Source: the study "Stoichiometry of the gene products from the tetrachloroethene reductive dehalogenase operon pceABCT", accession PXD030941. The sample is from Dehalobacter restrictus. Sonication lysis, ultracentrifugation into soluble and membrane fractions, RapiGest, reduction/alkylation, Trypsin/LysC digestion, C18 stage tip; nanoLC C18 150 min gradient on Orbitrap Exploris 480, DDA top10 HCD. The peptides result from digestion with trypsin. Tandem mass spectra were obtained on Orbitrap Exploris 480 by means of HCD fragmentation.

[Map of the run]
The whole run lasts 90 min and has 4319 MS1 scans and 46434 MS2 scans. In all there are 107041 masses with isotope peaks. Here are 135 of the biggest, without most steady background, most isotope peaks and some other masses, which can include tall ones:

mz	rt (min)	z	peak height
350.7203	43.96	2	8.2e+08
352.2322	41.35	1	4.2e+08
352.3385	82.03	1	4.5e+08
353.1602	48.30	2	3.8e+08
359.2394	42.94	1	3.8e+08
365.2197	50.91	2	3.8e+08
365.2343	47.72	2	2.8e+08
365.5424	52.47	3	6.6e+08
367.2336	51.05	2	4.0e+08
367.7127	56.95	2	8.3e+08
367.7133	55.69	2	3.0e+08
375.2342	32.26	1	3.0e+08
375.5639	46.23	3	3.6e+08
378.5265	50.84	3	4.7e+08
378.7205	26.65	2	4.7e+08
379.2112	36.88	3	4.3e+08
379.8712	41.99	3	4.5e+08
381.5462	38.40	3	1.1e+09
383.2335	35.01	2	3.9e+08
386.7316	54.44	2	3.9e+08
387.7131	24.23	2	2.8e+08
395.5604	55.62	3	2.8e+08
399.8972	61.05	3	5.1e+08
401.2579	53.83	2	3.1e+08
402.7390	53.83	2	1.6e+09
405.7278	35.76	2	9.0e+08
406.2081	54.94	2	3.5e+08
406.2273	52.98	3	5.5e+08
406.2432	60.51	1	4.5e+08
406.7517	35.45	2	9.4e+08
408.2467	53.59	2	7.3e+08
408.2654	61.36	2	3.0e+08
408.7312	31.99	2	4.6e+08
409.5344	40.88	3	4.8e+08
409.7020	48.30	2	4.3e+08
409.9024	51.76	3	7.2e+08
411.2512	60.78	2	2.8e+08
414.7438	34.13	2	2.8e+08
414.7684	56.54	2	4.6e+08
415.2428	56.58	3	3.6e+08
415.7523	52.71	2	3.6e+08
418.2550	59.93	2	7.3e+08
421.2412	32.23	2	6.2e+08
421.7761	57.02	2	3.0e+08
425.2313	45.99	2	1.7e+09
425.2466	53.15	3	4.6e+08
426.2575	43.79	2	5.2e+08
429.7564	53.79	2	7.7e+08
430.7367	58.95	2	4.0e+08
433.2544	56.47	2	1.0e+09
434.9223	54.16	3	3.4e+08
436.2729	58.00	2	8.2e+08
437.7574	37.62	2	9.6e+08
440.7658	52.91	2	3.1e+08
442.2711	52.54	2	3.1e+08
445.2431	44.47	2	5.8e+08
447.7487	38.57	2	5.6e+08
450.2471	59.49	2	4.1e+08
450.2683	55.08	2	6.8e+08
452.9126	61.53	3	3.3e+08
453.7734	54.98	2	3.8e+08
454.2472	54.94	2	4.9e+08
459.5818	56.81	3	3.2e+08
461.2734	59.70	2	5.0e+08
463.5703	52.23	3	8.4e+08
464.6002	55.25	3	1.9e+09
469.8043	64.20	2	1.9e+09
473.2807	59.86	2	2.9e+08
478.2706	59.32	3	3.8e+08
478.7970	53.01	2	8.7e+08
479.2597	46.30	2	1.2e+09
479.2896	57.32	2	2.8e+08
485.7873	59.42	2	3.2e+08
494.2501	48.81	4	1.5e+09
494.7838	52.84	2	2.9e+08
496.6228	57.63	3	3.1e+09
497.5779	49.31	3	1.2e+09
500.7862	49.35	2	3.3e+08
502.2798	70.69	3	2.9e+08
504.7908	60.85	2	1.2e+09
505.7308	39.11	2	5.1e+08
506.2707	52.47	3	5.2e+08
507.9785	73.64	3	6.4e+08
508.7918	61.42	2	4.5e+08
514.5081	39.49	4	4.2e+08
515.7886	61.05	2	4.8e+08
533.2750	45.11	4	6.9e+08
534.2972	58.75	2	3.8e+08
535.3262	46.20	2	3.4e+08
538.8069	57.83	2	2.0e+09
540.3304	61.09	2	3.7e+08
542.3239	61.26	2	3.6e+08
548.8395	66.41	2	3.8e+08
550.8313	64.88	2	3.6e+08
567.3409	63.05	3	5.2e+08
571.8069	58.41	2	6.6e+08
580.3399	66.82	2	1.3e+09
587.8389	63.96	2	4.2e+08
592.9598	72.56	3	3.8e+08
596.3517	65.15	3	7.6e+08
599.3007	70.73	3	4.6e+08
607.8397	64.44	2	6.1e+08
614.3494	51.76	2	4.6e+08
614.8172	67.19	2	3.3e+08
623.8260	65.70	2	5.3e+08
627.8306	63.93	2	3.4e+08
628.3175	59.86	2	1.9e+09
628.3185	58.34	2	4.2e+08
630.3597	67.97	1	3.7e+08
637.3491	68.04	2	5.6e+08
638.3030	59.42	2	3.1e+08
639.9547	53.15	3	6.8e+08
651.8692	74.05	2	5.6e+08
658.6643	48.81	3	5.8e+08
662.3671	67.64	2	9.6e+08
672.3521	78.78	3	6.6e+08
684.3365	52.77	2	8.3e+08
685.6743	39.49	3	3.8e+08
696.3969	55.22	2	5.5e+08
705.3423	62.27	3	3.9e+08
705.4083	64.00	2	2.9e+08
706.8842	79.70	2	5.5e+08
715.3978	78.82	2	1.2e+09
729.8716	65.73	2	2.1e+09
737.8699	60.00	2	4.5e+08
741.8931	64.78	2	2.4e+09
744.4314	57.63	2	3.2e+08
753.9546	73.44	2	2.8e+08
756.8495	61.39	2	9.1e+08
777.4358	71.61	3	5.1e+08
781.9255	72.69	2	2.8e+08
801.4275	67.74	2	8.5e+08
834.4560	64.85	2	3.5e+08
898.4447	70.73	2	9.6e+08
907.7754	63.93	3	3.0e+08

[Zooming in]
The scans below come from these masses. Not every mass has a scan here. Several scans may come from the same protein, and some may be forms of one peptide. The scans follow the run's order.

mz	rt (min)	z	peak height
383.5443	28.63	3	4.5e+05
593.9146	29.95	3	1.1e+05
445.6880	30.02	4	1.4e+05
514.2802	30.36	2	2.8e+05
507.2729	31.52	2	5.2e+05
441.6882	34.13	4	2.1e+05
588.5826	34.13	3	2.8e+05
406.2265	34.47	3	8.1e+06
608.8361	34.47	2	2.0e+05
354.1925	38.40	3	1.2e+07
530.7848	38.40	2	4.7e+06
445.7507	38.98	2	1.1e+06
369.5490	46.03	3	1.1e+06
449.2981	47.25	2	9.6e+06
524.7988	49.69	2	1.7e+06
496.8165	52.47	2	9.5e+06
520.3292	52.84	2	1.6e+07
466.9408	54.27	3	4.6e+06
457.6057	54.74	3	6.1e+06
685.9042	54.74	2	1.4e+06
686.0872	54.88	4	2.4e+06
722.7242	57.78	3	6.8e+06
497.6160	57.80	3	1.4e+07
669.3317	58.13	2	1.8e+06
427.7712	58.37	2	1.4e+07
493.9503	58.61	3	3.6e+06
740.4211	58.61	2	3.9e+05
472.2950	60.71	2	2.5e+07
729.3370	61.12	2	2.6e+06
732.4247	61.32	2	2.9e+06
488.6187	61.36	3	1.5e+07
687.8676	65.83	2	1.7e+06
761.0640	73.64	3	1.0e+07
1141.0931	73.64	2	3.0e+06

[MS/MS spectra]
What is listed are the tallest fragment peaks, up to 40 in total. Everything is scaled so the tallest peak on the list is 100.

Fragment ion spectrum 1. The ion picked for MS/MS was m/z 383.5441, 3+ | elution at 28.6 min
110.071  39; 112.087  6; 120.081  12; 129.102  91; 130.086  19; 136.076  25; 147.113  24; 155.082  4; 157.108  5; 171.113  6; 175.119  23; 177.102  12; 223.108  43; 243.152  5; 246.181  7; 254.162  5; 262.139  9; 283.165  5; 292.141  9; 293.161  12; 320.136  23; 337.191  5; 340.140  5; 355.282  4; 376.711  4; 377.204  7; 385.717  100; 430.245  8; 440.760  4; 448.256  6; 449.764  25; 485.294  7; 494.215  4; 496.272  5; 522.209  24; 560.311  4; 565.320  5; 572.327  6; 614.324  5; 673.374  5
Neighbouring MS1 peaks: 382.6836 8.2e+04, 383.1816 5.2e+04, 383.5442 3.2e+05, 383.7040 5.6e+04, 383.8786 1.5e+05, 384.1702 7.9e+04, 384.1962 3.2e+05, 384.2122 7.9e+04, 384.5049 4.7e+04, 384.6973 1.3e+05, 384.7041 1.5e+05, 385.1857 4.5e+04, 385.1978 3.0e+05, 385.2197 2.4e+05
Peak assignments:
y7++: 385.717
a2: 223.108
Y immonium: 136.076
y8++: 449.764
y1: 175.119
y4: 485.294
y7-NH3++: 377.204
R-NH3 immonium: 112.087
y5: 572.327
y6: 673.374
y6++: 337.191
y1-H2O: 157.108
y4++: 243.152
internal-PG: 155.082
y7-H2O++: 376.711
y8-H2O++: 440.760
Putative peptide: SYKPTSPGRR
Estimated probability: 99%
Source protein: Large ribosomal subunit protein uL2 (rplB, A0A857DFG9)

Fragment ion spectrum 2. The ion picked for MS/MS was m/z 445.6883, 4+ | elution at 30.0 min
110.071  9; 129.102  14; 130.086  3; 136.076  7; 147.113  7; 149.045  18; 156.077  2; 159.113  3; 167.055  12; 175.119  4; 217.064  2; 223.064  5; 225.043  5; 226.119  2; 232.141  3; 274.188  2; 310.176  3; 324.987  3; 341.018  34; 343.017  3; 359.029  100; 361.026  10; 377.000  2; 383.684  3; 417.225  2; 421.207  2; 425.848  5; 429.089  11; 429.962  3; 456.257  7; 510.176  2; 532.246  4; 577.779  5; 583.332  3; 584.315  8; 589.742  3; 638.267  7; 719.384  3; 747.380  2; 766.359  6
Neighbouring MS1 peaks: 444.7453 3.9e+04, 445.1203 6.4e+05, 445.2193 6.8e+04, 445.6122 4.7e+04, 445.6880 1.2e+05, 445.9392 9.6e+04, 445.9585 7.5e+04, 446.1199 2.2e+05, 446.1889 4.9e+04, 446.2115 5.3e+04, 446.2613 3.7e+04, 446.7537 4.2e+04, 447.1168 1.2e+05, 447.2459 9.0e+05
Peak assignments:
H immonium: 110.071
y12++: 638.267
y8: 766.359
y12+++: 425.848
y6: 532.246
y1: 175.119
y2: 232.141
y8++: 383.684
y11++: 589.742
b3-H2O: 226.119
Putative peptide: GSVM(ox)NPC(cam)DHPHGGGEGR
Estimated probability: 90%
Source protein: Large ribosomal subunit protein uL2 (rplB, A0A857DFG9)

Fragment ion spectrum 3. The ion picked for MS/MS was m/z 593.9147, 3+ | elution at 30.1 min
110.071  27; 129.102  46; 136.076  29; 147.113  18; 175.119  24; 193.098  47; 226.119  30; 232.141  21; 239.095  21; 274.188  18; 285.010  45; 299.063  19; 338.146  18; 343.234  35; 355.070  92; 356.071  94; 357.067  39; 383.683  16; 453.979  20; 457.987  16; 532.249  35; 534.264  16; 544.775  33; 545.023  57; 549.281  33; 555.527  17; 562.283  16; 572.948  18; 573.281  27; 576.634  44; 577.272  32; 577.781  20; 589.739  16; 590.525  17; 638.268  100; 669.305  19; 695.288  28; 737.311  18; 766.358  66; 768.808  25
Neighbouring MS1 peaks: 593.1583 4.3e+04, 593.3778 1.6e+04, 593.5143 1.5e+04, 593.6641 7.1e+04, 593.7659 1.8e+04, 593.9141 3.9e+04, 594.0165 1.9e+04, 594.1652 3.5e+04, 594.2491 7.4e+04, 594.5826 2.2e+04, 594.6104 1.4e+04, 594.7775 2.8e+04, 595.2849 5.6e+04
Same neutral mass as scan 2, in a different charge state and at about the same time. The peaks in common include that scan's y1, y2, y6, y8, y8++, y11++ and y12++.
Peak assignments:
y12++: 638.268
y8: 766.358
y6: 532.249
b3-H2O: 226.119
y13++: 695.288
H immonium: 110.071
y14++: 768.808
y1: 175.119
y2: 232.141
y7: 669.305
y11++: 589.739
y8++: 383.683
Putative peptide: GSVM(ox)NPC(cam)DHPHGGGEGR
Estimated probability: 99%
Source protein: Large ribosomal subunit protein uL2 (rplB, A0A857DFG9)

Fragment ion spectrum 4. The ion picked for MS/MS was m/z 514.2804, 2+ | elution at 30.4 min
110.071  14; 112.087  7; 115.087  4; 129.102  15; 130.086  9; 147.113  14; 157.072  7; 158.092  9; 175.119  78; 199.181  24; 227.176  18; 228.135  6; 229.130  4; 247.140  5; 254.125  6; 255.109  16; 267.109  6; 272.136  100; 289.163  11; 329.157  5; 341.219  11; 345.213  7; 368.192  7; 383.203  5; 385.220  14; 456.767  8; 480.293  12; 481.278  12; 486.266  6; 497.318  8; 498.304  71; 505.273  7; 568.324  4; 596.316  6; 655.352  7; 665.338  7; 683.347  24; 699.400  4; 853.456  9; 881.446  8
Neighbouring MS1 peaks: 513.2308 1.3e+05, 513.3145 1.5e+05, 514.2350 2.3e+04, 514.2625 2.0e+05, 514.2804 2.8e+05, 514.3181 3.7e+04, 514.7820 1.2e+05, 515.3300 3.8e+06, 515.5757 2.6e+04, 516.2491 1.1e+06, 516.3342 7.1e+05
Peak assignments:
b7: 683.347
y1-H2O: 129.102
y1: 147.113
y1-NH3: 130.086
a9: 853.456
b9: 881.446
y9++: 456.767
R-NH3 immonium: 112.087
b7-H2O: 665.338
precursor-H2O++: 505.273
y3: 345.213
a7: 655.352
b6: 596.316
b3: 329.157
a6: 568.324
y7: 699.400
Putative peptide: DGRPVASPTK
Estimated probability: 90%
Source protein: DNA-directed RNA polymerase subunit beta' (rpoC, A0A857DFG1)

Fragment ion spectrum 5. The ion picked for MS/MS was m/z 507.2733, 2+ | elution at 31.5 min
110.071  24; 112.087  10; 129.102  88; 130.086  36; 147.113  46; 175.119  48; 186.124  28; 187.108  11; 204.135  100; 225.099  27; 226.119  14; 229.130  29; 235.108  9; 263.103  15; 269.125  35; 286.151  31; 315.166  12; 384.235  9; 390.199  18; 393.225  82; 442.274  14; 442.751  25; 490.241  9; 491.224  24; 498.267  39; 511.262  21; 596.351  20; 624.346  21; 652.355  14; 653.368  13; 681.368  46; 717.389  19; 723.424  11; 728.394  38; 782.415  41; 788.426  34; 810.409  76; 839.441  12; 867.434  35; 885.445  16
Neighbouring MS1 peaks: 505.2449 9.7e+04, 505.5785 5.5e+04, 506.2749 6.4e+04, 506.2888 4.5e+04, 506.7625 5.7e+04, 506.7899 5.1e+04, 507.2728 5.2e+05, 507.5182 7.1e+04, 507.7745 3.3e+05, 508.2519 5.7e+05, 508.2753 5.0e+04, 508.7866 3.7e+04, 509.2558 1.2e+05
Peak assignments:
y2: 204.135
y1-H2O: 129.102
b8: 810.409
y1: 147.113
b7: 681.368
a8: 782.415
precursor-H2O++: 498.267
y8: 728.394
y1-NH3: 130.086
b2-NH3: 269.125
b9: 867.434
b2: 286.151
y2-H2O: 186.124
y9++: 442.751
b5: 511.262
b6: 624.346
a6: 596.351
y4: 390.199
internal-PGA: 226.119
y3-H2O: 315.166
a9: 839.441
y2-NH3: 187.108
R-NH3 immonium: 112.087
Putative peptide: ERPGALGEGK
Estimated probability: 99%
Source protein: DNA-directed RNA polymerase subunit beta' (rpoC, A0A857DFG1)

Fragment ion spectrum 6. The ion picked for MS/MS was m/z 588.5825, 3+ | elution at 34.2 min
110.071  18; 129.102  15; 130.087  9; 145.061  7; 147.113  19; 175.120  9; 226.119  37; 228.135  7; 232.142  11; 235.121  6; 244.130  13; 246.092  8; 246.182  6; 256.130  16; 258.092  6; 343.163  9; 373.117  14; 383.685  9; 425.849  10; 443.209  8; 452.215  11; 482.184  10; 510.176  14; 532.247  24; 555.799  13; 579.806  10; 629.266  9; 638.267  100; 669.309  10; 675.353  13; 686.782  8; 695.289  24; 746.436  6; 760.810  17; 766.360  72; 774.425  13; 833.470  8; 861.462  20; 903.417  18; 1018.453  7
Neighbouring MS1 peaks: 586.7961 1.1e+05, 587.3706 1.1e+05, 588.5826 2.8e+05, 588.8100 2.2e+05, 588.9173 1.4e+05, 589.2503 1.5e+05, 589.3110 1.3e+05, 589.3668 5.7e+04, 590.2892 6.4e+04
Against scan 3, this peptide measures about 16.00 Da lighter. The peaks in common include that scan's y1, y2, y6, y7, y8, y8++, y12++ and y13++. Shifted by that mass, divided by the ion's charge: scan 3's y14++ to 760.810.
Peak assignments:
y12++: 638.267
y8: 766.360
b3-H2O: 226.119
y13++: 695.289
y6: 532.247
H immonium: 110.071
y9: 903.417
y14++: 760.810
internal-PC(cam)DH: 510.176
internal-PC(cam)D: 373.117
b3: 244.130
y2: 232.142
y9++: 452.215
y7: 669.309
y1: 175.120
y12-H2O++: 629.266
y8++: 383.685
y9-H2O++: 443.209
internal-MN: 246.092
y13-NH3++: 686.782
b2: 145.061
y10: 1018.453
internal-HP: 235.121
internal-PC(cam): 258.092
Putative peptide: GSVMNPC(cam)DHPHGGGEGR
Estimated probability: 99%
Source protein: Large ribosomal subunit protein uL2 (rplB, A0A857DFG9)

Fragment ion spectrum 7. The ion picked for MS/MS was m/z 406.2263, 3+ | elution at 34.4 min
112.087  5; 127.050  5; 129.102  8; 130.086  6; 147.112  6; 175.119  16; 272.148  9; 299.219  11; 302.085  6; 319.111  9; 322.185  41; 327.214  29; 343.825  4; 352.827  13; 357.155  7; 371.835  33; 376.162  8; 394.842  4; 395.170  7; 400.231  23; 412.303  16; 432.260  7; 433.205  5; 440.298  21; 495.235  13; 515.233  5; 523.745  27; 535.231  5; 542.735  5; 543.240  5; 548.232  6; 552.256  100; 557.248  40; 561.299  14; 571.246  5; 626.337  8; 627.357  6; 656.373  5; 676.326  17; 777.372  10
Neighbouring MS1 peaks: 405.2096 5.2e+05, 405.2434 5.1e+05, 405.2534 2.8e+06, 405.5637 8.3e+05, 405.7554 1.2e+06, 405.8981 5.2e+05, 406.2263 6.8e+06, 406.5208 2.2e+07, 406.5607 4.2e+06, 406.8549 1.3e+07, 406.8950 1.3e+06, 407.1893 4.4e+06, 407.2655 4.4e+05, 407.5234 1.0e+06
Peak assignments:
b3: 327.214
b4: 440.298
y5: 676.326
a4: 412.303
y4: 561.299
a3: 299.219
y6: 777.372
y4-H2O++: 272.148
y1-H2O: 129.102
y3: 432.260
y1: 147.112
y1-NH3: 130.086
R-NH3 immonium: 112.087
b6: 656.373
Putative peptide: RGLITDEERK
Estimated probability: 99%
Source protein: DNA-directed RNA polymerase subunit beta' (rpoC, A0A857DFG1)

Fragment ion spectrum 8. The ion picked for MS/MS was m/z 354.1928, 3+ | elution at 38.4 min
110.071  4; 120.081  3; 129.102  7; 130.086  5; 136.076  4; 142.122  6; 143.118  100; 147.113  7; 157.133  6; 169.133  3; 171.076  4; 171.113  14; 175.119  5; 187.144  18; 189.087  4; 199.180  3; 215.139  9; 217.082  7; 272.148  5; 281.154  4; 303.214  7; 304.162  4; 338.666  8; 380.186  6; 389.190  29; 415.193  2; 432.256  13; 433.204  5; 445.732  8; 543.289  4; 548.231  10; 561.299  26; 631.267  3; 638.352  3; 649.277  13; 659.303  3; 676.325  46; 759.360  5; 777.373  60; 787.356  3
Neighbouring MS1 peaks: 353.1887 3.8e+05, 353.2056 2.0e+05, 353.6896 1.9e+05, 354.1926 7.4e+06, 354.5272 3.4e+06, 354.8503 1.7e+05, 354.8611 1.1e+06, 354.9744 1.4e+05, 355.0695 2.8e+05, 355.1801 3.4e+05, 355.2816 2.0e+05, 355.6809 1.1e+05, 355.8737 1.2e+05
Against scan 7, this peptide measures about 156.10 Da lighter. Recurring here: that scan's y1, y3, y4, y5 and y6. Moved by the same mass: scan 7's b3 to 171.113 (b2 here).
Peak assignments:
a2: 143.118
y6: 777.373
y5: 676.325
y6++: 389.190
y4: 561.299
internal-IT-CO: 187.144
b2: 171.113
y3: 432.256
internal-IT: 215.139
y5++: 338.666
y7++: 445.732
internal-TD: 217.082
y2: 303.214
y1-H2O: 129.102
y1: 147.113
y6-H2O++: 380.186
y4-H2O++: 272.148
y1-NH3: 130.086
y6-H2O: 759.360
internal-TD-CO: 189.087
y4++: 281.154
y4-H2O: 543.289
y5-NH3: 659.303
internal-EER: 415.193
Putative peptide: GLITDEERK
Estimated probability: 99%
Source protein: DNA-directed RNA polymerase subunit beta' (rpoC, A0A857DFG1)

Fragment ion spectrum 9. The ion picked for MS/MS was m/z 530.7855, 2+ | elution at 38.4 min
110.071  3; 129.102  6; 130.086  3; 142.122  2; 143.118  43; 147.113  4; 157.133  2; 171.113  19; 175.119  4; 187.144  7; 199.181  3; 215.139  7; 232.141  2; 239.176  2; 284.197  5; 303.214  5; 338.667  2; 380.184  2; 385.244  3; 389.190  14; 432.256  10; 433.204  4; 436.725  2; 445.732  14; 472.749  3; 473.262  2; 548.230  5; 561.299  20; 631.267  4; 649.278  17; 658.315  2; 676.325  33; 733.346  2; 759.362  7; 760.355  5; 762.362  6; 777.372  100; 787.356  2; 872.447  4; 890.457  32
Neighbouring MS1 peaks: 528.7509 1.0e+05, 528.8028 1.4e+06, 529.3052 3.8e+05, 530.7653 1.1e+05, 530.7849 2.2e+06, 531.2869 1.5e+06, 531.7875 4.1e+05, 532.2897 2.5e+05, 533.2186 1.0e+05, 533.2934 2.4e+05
The same neutral mass as scan 8, in a different charge state and at about the same time. The peaks in common include that scan's y2, y3, y4, y5, y5++, y6, y6++ and y7++.
Peak assignments:
y6: 777.372
a2: 143.118
y5: 676.325
y7: 890.457
y4: 561.299
b2: 171.113
y6++: 389.190
y7++: 445.732
y3: 432.256
internal-IT: 215.139
internal-IT-CO: 187.144
y6-H2O: 759.362
y1-H2O: 129.102
y2: 303.214
b3: 284.197
y1: 147.113
y7-H2O: 872.447
y1-NH3: 130.086
b4: 385.244
y7-H2O++: 436.725
y5-H2O: 658.315
y5++: 338.667
y6-H2O++: 380.184
Putative peptide: GLITDEERK
Estimated probability: 99%
Source protein: DNA-directed RNA polymerase subunit beta' (rpoC, A0A857DFG1)

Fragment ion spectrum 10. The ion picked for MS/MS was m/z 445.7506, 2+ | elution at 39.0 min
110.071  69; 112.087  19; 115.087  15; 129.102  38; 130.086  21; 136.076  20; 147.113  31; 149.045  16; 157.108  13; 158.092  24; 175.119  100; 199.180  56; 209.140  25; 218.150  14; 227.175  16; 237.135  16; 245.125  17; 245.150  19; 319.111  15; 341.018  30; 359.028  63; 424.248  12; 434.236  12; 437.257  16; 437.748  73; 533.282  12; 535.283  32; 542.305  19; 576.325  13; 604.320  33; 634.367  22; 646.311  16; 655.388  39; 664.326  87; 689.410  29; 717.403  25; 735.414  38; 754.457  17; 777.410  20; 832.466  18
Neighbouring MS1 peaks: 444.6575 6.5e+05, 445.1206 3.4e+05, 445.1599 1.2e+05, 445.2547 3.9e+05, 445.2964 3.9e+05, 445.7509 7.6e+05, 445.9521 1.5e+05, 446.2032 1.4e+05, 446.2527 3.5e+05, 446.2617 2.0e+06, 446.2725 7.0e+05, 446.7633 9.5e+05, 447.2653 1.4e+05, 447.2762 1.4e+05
Peak assignments:
y1: 175.119
y6: 664.326
a2: 199.180
y5: 535.283
y1-NH3: 158.092
y7: 777.410
R-NH3 immonium: 112.087
b2: 227.175
y6-H2O: 646.311
y1-H2O: 157.108
y4: 434.236
Putative peptide: LLETTTGR
Estimated probability: 90%
Source protein: DNA-directed RNA polymerase subunit beta' (rpoC, A0A857DFG1)
Likely co-fragmented peptide: HVLPNGVR (2+), giving b2 237.135, y5 542.305, y6 655.388, b7 717.403, y7 754.457

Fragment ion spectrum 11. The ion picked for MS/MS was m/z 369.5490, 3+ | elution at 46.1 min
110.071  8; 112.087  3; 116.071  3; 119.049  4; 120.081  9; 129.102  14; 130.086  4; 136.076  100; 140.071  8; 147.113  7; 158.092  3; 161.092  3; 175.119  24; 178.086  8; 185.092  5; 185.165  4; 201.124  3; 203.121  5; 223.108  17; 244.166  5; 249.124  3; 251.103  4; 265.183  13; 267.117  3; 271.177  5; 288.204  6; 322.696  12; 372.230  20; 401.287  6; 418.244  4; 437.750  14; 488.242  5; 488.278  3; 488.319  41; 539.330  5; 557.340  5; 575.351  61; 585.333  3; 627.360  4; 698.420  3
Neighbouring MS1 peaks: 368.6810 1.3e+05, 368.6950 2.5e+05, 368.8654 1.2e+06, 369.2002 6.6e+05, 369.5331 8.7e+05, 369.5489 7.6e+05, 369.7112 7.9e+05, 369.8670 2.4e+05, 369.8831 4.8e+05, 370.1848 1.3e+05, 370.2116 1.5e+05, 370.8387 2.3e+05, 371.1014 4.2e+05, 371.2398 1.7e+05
Peak assignments:
y1-H2O: 129.102
H immonium: 110.071
y1: 147.113
y2: 244.166
y7++: 418.244
y1-NH3: 130.086
y9-H2O++: 488.278
y6: 698.420
b2: 201.124
Putative peptide: LSAHNILNPK
Estimated probability: 80%
Source protein: DNA-directed RNA polymerase subunit beta' (rpoC, A0A857DFG1), if the peptide is right

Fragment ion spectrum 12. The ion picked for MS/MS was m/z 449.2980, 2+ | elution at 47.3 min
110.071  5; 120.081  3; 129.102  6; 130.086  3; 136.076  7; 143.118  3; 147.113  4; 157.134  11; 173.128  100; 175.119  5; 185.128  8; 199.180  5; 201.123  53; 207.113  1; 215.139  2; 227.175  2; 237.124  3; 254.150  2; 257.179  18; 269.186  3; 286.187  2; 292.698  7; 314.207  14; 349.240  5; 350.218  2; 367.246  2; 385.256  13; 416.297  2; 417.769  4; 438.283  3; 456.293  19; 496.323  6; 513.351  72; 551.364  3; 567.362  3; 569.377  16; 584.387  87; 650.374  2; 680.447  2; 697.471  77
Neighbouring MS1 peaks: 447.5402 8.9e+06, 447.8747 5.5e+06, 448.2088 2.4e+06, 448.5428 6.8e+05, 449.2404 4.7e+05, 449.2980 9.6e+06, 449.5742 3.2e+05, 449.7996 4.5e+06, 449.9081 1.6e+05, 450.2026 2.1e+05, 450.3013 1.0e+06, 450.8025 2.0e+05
Peak assignments:
a2: 173.128
y5: 584.387
y6: 697.471
y4: 513.351
b2: 201.123
y4++: 257.179
b3: 314.207
internal-IA-CO: 157.134
internal-IA: 185.128
y5++: 292.698
y1-H2O: 129.102
y4-NH3: 496.323
y6++: 349.240
internal-LI-CO: 199.180
y1: 147.113
y5-NH3: 567.362
internal-APLR: 438.283
y1-NH3: 130.086
internal-PLR: 367.246
y3: 416.297
y6-NH3: 680.447
internal-LI: 227.175
y2-NH3: 286.187
Putative peptide: SLIAPLRK
Estimated probability: 99%
Source protein: Large ribosomal subunit protein uL2 (rplB, A0A857DFG9)

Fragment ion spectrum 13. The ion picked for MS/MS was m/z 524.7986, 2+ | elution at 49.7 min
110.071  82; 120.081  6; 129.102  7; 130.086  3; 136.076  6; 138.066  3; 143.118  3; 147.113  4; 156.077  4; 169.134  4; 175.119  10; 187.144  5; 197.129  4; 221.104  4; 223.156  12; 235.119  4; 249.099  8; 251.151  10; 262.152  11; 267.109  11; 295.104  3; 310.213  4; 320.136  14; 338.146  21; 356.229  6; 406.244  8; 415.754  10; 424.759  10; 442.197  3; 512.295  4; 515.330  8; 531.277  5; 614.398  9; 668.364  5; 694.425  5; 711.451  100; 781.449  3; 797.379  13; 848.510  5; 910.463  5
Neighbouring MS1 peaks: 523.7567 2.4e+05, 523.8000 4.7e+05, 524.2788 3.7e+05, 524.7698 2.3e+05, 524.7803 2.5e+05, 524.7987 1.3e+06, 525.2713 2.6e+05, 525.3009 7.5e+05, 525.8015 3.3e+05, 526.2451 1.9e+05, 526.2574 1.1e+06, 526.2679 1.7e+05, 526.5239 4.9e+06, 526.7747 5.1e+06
Peak assignments:
y6: 711.451
H immonium: 110.071
b3: 338.146
b3-H2O: 320.136
internal-EH: 267.109
y7++: 424.759
y1: 175.119
y5: 614.398
y4: 515.330
internal-EH-H2O: 249.099
y6++: 356.229
y6-NH3: 694.425
y7: 848.510
internal-PV: 197.129
internal-PV-CO: 169.134
internal-HP: 235.119
internal-PVL: 310.213
Putative peptide: AEHPVLLNR
Estimated probability: 99%
Source protein: DNA-directed RNA polymerase subunit beta' (rpoC, A0A857DFG1)

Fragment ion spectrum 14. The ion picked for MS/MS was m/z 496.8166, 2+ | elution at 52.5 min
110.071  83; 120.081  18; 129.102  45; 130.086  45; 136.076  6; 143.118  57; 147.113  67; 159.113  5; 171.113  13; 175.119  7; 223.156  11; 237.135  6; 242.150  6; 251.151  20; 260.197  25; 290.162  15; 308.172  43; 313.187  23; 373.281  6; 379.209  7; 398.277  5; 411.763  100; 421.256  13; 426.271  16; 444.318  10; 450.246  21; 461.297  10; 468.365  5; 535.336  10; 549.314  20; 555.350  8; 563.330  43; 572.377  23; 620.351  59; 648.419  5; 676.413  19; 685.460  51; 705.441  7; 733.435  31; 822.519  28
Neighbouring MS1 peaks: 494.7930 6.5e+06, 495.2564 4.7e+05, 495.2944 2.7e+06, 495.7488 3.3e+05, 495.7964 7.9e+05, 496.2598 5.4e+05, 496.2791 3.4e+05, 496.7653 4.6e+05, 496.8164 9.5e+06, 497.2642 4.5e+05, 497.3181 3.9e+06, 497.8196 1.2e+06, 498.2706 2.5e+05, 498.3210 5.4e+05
Peak assignments:
y7++: 411.763
H immonium: 110.071
y1: 147.113
b6: 620.351
a2: 143.118
y6: 685.460
y1-NH3: 130.086
y1-H2O: 129.102
b3: 308.172
b7: 733.435
y7: 822.519
y2: 260.197
internal-LQA: 313.187
y5: 572.377
internal-HLQA: 450.246
internal-HL: 251.151
b5: 549.314
internal-LQAL: 426.271
b3-H2O: 290.162
b4: 421.256
b2: 171.113
internal-HL-CO: 223.156
y8++: 461.297
y4: 444.318
y5-NH3: 555.350
internal-HLQ: 379.209
a7: 705.441
y3: 373.281
internal-VH: 237.135
internal-LQ: 242.150
Putative peptide: AVHLQALIK
Estimated probability: 99%
Source protein: DNA-directed RNA polymerase subunit beta' (rpoC, A0A857DFG1)

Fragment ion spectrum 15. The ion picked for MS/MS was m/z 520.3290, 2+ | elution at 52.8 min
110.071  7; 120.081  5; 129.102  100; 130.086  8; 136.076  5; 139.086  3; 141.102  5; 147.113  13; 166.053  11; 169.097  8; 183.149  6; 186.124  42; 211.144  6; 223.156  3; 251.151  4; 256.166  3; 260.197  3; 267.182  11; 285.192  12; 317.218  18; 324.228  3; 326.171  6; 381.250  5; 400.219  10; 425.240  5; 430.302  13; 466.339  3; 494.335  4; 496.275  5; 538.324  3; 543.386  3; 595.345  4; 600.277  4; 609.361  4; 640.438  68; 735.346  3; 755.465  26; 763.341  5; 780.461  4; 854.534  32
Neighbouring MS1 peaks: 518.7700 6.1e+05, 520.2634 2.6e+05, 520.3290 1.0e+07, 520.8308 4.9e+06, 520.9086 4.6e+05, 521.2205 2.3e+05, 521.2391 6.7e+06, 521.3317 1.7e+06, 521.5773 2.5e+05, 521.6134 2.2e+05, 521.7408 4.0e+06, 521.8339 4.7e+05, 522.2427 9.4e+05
Peak assignments:
y1-H2O: 129.102
y6: 640.438
b2: 186.124
y8: 854.534
y7: 755.465
y3: 317.218
y1: 147.113
y4: 430.302
b3: 285.192
b3-H2O: 267.182
b4: 400.219
b2-NH3: 169.097
y1-NH3: 130.086
internal-DPL: 326.171
internal-PL: 211.144
internal-PL-CO: 183.149
internal-PLIG: 381.250
internal-VDPL: 425.240
b8: 780.461
internal-PLIGL: 494.335
y5: 543.386
internal-PLI: 324.228
y2: 260.197
Putative peptide: GKVDPLIGLK
Estimated probability: 50%
Not ruled out: GKVDPLLGLK (confidence 50%)
Mass alone cannot separate the I and L versions.
Source protein: DNA-directed RNA polymerase subunit beta' (rpoC, A0A857DFG1)

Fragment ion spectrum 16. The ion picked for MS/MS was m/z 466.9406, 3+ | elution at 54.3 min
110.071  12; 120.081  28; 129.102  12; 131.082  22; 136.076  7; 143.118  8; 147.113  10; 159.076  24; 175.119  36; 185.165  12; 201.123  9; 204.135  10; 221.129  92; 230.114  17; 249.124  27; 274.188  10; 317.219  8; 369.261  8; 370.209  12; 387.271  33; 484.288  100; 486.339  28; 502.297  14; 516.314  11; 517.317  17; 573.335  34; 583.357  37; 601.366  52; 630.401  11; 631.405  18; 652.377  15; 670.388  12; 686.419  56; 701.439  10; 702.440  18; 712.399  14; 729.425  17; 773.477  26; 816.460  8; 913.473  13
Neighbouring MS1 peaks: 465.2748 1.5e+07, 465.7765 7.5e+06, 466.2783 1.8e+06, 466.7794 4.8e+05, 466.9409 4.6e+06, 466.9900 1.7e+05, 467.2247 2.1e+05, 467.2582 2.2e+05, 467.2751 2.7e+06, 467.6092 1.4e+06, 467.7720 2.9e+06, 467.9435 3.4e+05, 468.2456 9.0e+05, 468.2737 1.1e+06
Peak assignments:
b4: 484.288
y5: 601.366
b5: 583.357
y1: 175.119
y3: 387.271
y4: 486.339
y6: 729.425
b6-H2O: 652.377
y6-NH3: 712.399
b8: 913.473
b6: 670.388
y2: 274.188
y7: 816.460
b3: 369.261
Putative peptide: RLVDVSQDVIVR
Estimated probability: 99%
Source protein: DNA-directed RNA polymerase subunit beta' (rpoC, A0A857DFG1)

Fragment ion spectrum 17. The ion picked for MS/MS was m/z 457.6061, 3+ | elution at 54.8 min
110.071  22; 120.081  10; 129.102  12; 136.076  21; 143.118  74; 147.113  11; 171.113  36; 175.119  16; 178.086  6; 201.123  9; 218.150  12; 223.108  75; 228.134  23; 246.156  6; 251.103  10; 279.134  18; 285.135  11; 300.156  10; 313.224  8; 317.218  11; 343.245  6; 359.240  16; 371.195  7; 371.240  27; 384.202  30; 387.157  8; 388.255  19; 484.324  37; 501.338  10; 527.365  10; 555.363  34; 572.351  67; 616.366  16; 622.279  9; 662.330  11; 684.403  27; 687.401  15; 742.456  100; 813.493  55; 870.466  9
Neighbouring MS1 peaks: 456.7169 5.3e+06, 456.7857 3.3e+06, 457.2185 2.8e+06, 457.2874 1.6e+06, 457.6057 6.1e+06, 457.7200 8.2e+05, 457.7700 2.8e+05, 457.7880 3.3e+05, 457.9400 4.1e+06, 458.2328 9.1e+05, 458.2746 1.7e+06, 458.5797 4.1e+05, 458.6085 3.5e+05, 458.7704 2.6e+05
Peak assignments:
b4: 484.324
b5: 555.363
b3: 371.240
b6: 684.403
y4: 388.255
y6: 616.366
y7: 687.401
y1-H2O: 129.102
y2: 218.150
y1: 147.113
y3: 317.218
a5: 527.365
y5: 501.338
internal-ADI: 300.156
y2-NH3: 201.123
b8: 870.466
internal-ADIA: 371.195
a3: 343.245
Putative peptide: RTILAEADIAVAK
Estimated probability: 99%
Source protein: DNA-directed RNA polymerase subunit beta' (rpoC, A0A857DFG1)

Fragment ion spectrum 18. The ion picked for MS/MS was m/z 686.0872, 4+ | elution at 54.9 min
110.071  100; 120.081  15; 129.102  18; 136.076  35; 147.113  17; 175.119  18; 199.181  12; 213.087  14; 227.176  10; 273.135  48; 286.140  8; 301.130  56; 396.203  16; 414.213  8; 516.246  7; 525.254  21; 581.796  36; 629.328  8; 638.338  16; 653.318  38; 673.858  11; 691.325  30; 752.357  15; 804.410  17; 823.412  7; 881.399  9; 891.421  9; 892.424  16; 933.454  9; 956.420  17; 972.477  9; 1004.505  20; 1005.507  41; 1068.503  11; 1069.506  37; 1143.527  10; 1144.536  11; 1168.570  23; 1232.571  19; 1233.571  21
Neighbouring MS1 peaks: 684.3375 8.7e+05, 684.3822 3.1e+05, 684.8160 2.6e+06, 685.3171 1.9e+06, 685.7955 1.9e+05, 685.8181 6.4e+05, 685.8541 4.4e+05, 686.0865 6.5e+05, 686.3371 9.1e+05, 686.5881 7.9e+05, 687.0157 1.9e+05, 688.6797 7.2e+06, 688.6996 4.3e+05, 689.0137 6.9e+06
Peak assignments:
H immonium: 110.071
b10++: 581.796
Y immonium: 136.076
y6: 691.325
b9++: 525.254
y1-H2O: 129.102
y7: 804.410
y1: 147.113
b11++: 638.338
internal-PD: 213.087
internal-LL-CO: 199.181
b12++: 673.858
internal-LL: 227.176
y8: 933.454
b11-H2O++: 629.328
b15++: 823.412
b9-H2O++: 516.246
Putative peptide: EIRHPETGELLASPDYEISEEQAK
Estimated probability: 90%
Source protein: DNA-directed RNA polymerase subunit beta' (rpoC, A0A857DFG1)

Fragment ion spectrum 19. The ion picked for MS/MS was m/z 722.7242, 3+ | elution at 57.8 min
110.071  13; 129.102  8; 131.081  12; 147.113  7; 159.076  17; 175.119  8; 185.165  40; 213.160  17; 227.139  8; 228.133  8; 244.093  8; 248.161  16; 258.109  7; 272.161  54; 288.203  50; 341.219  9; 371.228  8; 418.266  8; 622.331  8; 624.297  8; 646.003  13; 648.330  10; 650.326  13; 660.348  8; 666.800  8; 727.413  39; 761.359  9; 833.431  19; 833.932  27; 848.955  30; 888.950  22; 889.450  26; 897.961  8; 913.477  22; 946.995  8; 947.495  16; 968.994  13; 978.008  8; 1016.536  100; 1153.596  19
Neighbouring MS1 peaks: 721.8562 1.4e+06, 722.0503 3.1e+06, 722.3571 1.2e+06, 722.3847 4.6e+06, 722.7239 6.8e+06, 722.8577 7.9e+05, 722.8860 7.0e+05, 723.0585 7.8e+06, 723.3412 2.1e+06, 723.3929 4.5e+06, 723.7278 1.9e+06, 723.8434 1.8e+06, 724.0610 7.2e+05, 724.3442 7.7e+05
Peak assignments:
a2: 185.165
y13++: 727.413
y16++: 848.955
y17++: 913.477
b2: 213.160
y2: 248.161
y18-NH3++: 968.994
b3: 341.219
internal-EGG: 244.093
y4: 418.266
y1-H2O: 129.102
y1: 147.113
Putative peptide: VLQEGGEPAEC(cam)RPVLLGITK
Estimated probability: 90%
Source protein: DNA-directed RNA polymerase subunit beta' (rpoC, A0A857DFG1)
Likely co-fragmented peptide: SAIVQGVENLHPATVSASDLR (3+), giving b2 159.076, y1 175.119, b3 272.161, y2 288.203, b4 371.228, y6 648.330, y10 1016.536, y11 1153.596

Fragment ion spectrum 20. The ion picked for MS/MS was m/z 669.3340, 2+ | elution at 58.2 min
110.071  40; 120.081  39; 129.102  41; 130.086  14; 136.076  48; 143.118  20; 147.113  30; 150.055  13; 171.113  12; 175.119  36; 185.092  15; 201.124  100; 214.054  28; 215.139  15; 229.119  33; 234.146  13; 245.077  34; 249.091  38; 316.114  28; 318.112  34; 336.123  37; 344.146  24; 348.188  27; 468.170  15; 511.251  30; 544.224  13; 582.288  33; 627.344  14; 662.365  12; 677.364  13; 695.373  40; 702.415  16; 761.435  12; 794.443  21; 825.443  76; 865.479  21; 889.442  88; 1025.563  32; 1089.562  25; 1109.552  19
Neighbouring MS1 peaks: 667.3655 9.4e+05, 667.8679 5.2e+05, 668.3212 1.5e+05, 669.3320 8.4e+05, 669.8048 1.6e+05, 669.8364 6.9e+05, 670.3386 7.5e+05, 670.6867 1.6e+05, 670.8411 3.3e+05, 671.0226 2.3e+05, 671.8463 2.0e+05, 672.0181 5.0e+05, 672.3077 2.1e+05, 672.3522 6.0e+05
Peak assignments:
a2: 201.124
Y immonium: 136.076
y1-H2O: 129.102
y6: 695.373
y5: 582.288
b2: 229.119
y1: 147.113
y4: 511.251
internal-DEA: 316.114
y3: 348.188
b3: 344.146
y8: 865.479
y7: 794.443
y10: 1109.552
y1-NH3: 130.086
y2: 234.146
b5: 544.224
y6-H2O: 677.364
Putative peptide: DLDEAVLAYNSK
Estimated probability: 99%
Source protein: DNA-directed RNA polymerase subunit beta' (rpoC, A0A857DFG1)

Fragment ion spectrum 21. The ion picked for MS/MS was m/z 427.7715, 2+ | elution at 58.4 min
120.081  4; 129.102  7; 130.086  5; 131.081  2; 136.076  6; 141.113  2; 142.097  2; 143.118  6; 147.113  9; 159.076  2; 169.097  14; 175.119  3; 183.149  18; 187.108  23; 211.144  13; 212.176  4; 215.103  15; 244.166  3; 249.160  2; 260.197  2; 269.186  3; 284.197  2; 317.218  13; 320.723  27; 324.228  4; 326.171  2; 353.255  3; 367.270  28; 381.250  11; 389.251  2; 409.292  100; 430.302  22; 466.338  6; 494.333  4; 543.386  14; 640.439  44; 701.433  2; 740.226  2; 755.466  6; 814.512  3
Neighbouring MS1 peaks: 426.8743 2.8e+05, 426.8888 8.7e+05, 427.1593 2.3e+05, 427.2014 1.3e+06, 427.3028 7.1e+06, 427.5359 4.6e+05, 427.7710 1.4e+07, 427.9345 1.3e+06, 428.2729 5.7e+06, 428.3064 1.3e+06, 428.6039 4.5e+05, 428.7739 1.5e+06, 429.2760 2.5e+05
Peak assignments:
y6: 640.439
y6++: 320.723
a2: 187.108
y4: 430.302
internal-PL-CO: 183.149
b2: 215.103
y5: 543.386
y3: 317.218
internal-PL: 211.144
internal-PLIG: 381.250
y1: 147.113
y1-H2O: 129.102
y7: 755.466
y1-NH3: 130.086
internal-PLI: 324.228
internal-PLIGL: 494.333
internal-DPL: 326.171
internal-LIG: 284.197
y2: 260.197
Putative peptide: VDPLIGLK
Estimated probability: 50%
Not ruled out: VDPLLGLK (confidence 50%)
Mass alone cannot separate the I and L versions.
Source protein: DNA-directed RNA polymerase subunit beta' (rpoC, A0A857DFG1)

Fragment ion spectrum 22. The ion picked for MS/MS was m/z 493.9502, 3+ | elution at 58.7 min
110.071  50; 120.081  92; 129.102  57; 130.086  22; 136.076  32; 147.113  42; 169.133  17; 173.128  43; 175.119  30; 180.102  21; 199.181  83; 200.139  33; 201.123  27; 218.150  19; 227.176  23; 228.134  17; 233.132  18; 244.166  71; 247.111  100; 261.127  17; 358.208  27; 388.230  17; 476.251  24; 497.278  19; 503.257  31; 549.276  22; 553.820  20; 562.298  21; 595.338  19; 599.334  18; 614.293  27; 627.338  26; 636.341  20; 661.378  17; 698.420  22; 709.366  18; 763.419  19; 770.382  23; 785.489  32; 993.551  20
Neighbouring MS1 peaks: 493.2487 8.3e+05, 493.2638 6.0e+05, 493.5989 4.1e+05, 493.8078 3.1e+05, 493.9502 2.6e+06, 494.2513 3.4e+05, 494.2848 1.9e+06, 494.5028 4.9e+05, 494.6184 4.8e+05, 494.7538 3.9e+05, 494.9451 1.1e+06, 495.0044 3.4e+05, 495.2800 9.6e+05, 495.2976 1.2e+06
Peak assignments:
a2: 199.181
y2: 244.166
y1-H2O: 129.102
H immonium: 110.071
y1: 147.113
y3: 358.208
y11++: 627.338
b2: 227.176
y1-NH3: 130.086
y6: 698.420
y9: 993.551
y10++: 553.820
y11-CH4SO++: 595.338
y9++: 497.278
Putative peptide: LLM(ox)LSAHNILNPK
Estimated probability: 99%
Source protein: DNA-directed RNA polymerase subunit beta' (rpoC, A0A857DFG1)

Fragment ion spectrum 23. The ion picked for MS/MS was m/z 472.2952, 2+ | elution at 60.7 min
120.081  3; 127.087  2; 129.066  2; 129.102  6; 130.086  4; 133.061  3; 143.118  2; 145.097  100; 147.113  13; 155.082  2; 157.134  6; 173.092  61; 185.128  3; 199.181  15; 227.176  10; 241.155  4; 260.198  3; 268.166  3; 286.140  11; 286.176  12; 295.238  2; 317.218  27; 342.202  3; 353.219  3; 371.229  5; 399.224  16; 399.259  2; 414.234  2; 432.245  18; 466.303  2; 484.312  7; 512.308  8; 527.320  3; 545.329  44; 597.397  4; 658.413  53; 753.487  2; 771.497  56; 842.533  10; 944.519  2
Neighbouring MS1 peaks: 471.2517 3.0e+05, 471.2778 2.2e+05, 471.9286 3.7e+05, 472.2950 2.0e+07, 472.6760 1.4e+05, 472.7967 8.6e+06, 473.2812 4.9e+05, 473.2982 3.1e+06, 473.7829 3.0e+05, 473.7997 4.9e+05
Peak assignments:
a2: 145.097
b2: 173.092
y7: 771.497
y6: 658.413
y5: 545.329
y3: 317.218
y4: 432.245
internal-LLDG: 399.224
internal-LL-CO: 199.181
y1: 147.113
b3: 286.176
internal-LDG: 286.140
internal-LL: 227.176
y8: 842.533
internal-AL-CO: 157.134
y1-H2O: 129.102
y1-NH3: 130.086
internal-AL: 185.128
y2: 260.198
y5-H2O: 527.320
b3-H2O: 268.166
internal-LLD: 342.202
y7-H2O: 753.487
y4-H2O: 414.234
b2-H2O: 155.082
b4: 399.259
Putative peptide: TALLLDGIK
Estimated probability: 99%
Source protein: DNA-directed RNA polymerase subunit beta' (rpoC, A0A857DFG1)

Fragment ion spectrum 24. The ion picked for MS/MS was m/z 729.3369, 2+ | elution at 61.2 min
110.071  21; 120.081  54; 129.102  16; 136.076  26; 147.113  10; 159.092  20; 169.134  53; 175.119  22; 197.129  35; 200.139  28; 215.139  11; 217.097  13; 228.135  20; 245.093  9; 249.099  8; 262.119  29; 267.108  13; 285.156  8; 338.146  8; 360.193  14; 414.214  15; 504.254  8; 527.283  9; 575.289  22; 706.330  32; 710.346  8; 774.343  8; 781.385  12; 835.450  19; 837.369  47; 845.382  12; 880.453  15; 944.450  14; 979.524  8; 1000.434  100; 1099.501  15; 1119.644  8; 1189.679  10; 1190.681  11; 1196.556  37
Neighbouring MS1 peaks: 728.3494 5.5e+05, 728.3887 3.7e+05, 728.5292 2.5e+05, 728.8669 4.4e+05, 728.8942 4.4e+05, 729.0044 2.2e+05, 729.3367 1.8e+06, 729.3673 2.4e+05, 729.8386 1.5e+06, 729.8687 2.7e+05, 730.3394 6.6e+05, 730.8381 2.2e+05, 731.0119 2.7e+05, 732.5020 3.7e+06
Peak assignments:
y9: 1000.434
F immonium: 120.081
internal-PV-CO: 169.134
y8: 837.369
y11: 1196.556
internal-PV: 197.129
y7: 706.330
b2: 262.119
Y immonium: 136.076
y1: 175.119
y6: 575.289
y10: 1099.501
internal-PVY: 360.193
b2-NH3: 245.093
y5: 504.254
Putative peptide: FNPVYMMANSGAR
Estimated probability: 99%
Source protein: DNA-directed RNA polymerase subunit beta' (rpoC, A0A857DFG1)

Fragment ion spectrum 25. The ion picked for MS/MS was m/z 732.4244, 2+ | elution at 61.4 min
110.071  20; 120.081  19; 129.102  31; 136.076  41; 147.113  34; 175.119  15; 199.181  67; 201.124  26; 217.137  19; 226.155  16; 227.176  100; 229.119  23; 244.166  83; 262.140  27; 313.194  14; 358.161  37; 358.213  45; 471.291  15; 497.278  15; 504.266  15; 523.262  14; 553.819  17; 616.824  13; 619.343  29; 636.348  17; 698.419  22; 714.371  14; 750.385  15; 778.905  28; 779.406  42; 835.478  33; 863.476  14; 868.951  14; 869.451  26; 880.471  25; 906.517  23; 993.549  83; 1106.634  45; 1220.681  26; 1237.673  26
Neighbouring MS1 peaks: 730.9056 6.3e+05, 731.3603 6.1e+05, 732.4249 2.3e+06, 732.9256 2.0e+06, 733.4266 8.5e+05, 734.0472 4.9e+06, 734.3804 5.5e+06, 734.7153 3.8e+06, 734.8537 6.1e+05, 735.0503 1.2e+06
Against scan 22, this peptide measures about 15.99 Da lighter. Shared peaks include that scan's b2, y1, y2 and y6. Moved by the same mass, divided by the ion's charge: that scan's y11++ to 619.343.
Peak assignments:
b2: 227.176
y2: 244.166
b9: 993.549
a2: 199.181
b10: 1106.634
b3: 358.213
y1: 147.113
y7: 835.478
y1-H2O: 129.102
y11++: 619.343
b11: 1220.681
internal-LS: 201.124
y11: 1237.673
b8: 880.471
y8: 906.517
y6: 698.419
H immonium: 110.071
b10++: 553.819
y2-H2O: 226.155
b9++: 497.278
Putative peptide: LLMLSAHNILNPK
Estimated probability: 99%
Source protein: DNA-directed RNA polymerase subunit beta' (rpoC, A0A857DFG1)

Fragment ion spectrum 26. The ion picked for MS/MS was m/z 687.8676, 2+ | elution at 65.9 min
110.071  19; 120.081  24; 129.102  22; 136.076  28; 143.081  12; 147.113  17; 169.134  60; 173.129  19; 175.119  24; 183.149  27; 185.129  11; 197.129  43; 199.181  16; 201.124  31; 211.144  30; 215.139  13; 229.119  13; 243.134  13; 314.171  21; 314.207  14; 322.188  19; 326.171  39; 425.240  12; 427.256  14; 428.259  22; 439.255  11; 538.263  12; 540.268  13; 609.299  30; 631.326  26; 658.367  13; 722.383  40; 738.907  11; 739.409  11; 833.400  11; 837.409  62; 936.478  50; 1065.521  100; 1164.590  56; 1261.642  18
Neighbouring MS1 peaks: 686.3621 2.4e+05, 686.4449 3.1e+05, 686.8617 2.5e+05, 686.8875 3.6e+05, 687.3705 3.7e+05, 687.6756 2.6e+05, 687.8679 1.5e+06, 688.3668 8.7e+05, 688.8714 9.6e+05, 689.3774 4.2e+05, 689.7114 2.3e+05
Peak assignments:
y9: 1065.521
y7: 837.409
internal-PV-CO: 169.134
y10: 1164.590
y8: 936.478
internal-PV: 197.129
y6: 722.383
internal-PVE: 326.171
internal-VE-CO: 201.124
b2: 211.144
y5: 609.299
a2: 183.149
y11++: 631.326
F immonium: 120.081
y1: 175.119
y2: 322.188
y11: 1261.642
internal-PVEVD: 540.268
internal-VE: 229.119
internal-PVEV: 425.240
y4: 538.263
b4: 439.255
internal-IA: 185.129
Putative peptide: LPVEVDIASEFR
Estimated probability: 80%
Not ruled out: IPVEVDIASEFR (confidence 15%)
Mass alone cannot separate the I and L versions.

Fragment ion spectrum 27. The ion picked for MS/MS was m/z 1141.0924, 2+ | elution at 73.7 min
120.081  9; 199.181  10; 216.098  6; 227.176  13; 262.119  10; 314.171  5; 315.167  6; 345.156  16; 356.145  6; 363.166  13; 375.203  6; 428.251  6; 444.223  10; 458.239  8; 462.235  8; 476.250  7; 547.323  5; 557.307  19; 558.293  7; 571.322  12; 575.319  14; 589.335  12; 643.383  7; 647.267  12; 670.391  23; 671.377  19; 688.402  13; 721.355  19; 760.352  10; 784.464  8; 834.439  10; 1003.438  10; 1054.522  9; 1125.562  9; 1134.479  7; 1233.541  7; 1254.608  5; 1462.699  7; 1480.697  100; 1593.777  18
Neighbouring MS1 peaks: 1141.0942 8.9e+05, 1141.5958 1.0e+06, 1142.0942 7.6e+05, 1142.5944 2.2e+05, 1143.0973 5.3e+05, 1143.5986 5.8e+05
Peak assignments:
y13: 1480.697
b6-H2O: 670.391
b6-NH3: 671.377
y6: 721.355
y14: 1593.777
internal-FNT-H2O: 345.156
b2: 227.176
internal-FNT: 363.166
b6: 688.402
internal-PEEAGY: 647.267
b5: 589.335
b5-H2O: 571.322
a2: 199.181
internal-FN: 262.119
y7: 834.439
y9: 1054.522
F immonium: 120.081
y10: 1125.562
internal-FNTV: 462.235
b7-NH3: 784.464
y13-H2O: 1462.699
internal-IFNT: 476.250
internal-NT: 216.098
internal-IFN: 375.203
internal-NTVI: 428.251
internal-PEE: 356.145
internal-NTV: 315.167
y11: 1254.608
Putative peptide: LIFNTVIPEEAGYINEMVTK
Estimated probability: 90%
Source protein: DNA-directed RNA polymerase subunit beta' (rpoC, A0A857DFG1)

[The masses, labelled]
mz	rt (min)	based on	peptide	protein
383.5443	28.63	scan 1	SYKPTSPGRR	rplB
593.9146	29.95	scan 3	GSVM(ox)NPC(cam)DHPHGGGEGR	rplB
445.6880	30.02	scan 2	GSVM(ox)NPC(cam)DHPHGGGEGR	rplB
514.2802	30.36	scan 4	DGRPVASPTK	rpoC
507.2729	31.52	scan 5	ERPGALGEGK	rpoC
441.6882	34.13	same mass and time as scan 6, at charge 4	GSVMNPC(cam)DHPHGGGEGR	rplB
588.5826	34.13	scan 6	GSVMNPC(cam)DHPHGGGEGR	rplB
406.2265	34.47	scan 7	RGLITDEERK	rpoC
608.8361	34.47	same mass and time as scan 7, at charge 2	RGLITDEERK	rpoC
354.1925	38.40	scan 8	GLITDEERK	rpoC
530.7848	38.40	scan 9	GLITDEERK	rpoC
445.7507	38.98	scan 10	LLETTTGR	rpoC
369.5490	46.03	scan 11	LSAHNILNPK (uncertain)	rpoC, if the peptide is right
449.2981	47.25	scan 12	SLIAPLRK	rplB
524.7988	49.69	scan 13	AEHPVLLNR	rpoC
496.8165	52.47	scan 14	AVHLQALIK	rpoC
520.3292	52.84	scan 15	GKVDPLIGLK (I or L uncertain)	rpoC
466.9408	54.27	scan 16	RLVDVSQDVIVR	rpoC
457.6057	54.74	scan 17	RTILAEADIAVAK	rpoC
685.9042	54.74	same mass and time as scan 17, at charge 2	RTILAEADIAVAK	rpoC
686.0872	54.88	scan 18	EIRHPETGELLASPDYEISEEQAK	rpoC
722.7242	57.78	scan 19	VLQEGGEPAEC(cam)RPVLLGITK	rpoC
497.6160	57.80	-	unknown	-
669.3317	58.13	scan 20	DLDEAVLAYNSK	rpoC
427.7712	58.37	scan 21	VDPLIGLK (I or L uncertain)	rpoC
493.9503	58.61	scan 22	LLM(ox)LSAHNILNPK	rpoC
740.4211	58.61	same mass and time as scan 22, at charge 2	LLM(ox)LSAHNILNPK	rpoC
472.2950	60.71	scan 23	TALLLDGIK	rpoC
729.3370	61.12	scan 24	FNPVYMMANSGAR	rpoC
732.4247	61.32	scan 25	LLMLSAHNILNPK	rpoC
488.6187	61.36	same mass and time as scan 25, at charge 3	LLMLSAHNILNPK	rpoC
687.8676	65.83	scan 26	LPVEVDIASEFR (I or L uncertain)	-
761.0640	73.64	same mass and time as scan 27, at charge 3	LIFNTVIPEEAGYINEMVTK	rpoC
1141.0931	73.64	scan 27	LIFNTVIPEEAGYINEMVTK	rpoC

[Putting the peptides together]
- Scans 1, 2, 3, 6 and 12: 3 peptides of Large ribosomal subunit protein uL2 (rplB, A0A857DFG9). These scans cover residues 5-14, 32-39 and 222-238 of its 276 residues.
- Scans 4, 5, 7, 8, 9, 10, 13, 14, 15, 16, 17, 18, 19, 20, 21, 22, 23, 24, 25 and 27: 18 peptides of DNA-directed RNA polymerase subunit beta' (rpoC, A0A857DFG1). These scans cover residues 406-414, 471-493, 505-514, 518-538, 545-572, 591-599, 625-637, 644-653, 678-690, 758-769, 806-829, 1059-1078 and 1106-1115 of its 1150 residues. Scan 11 may belong here too.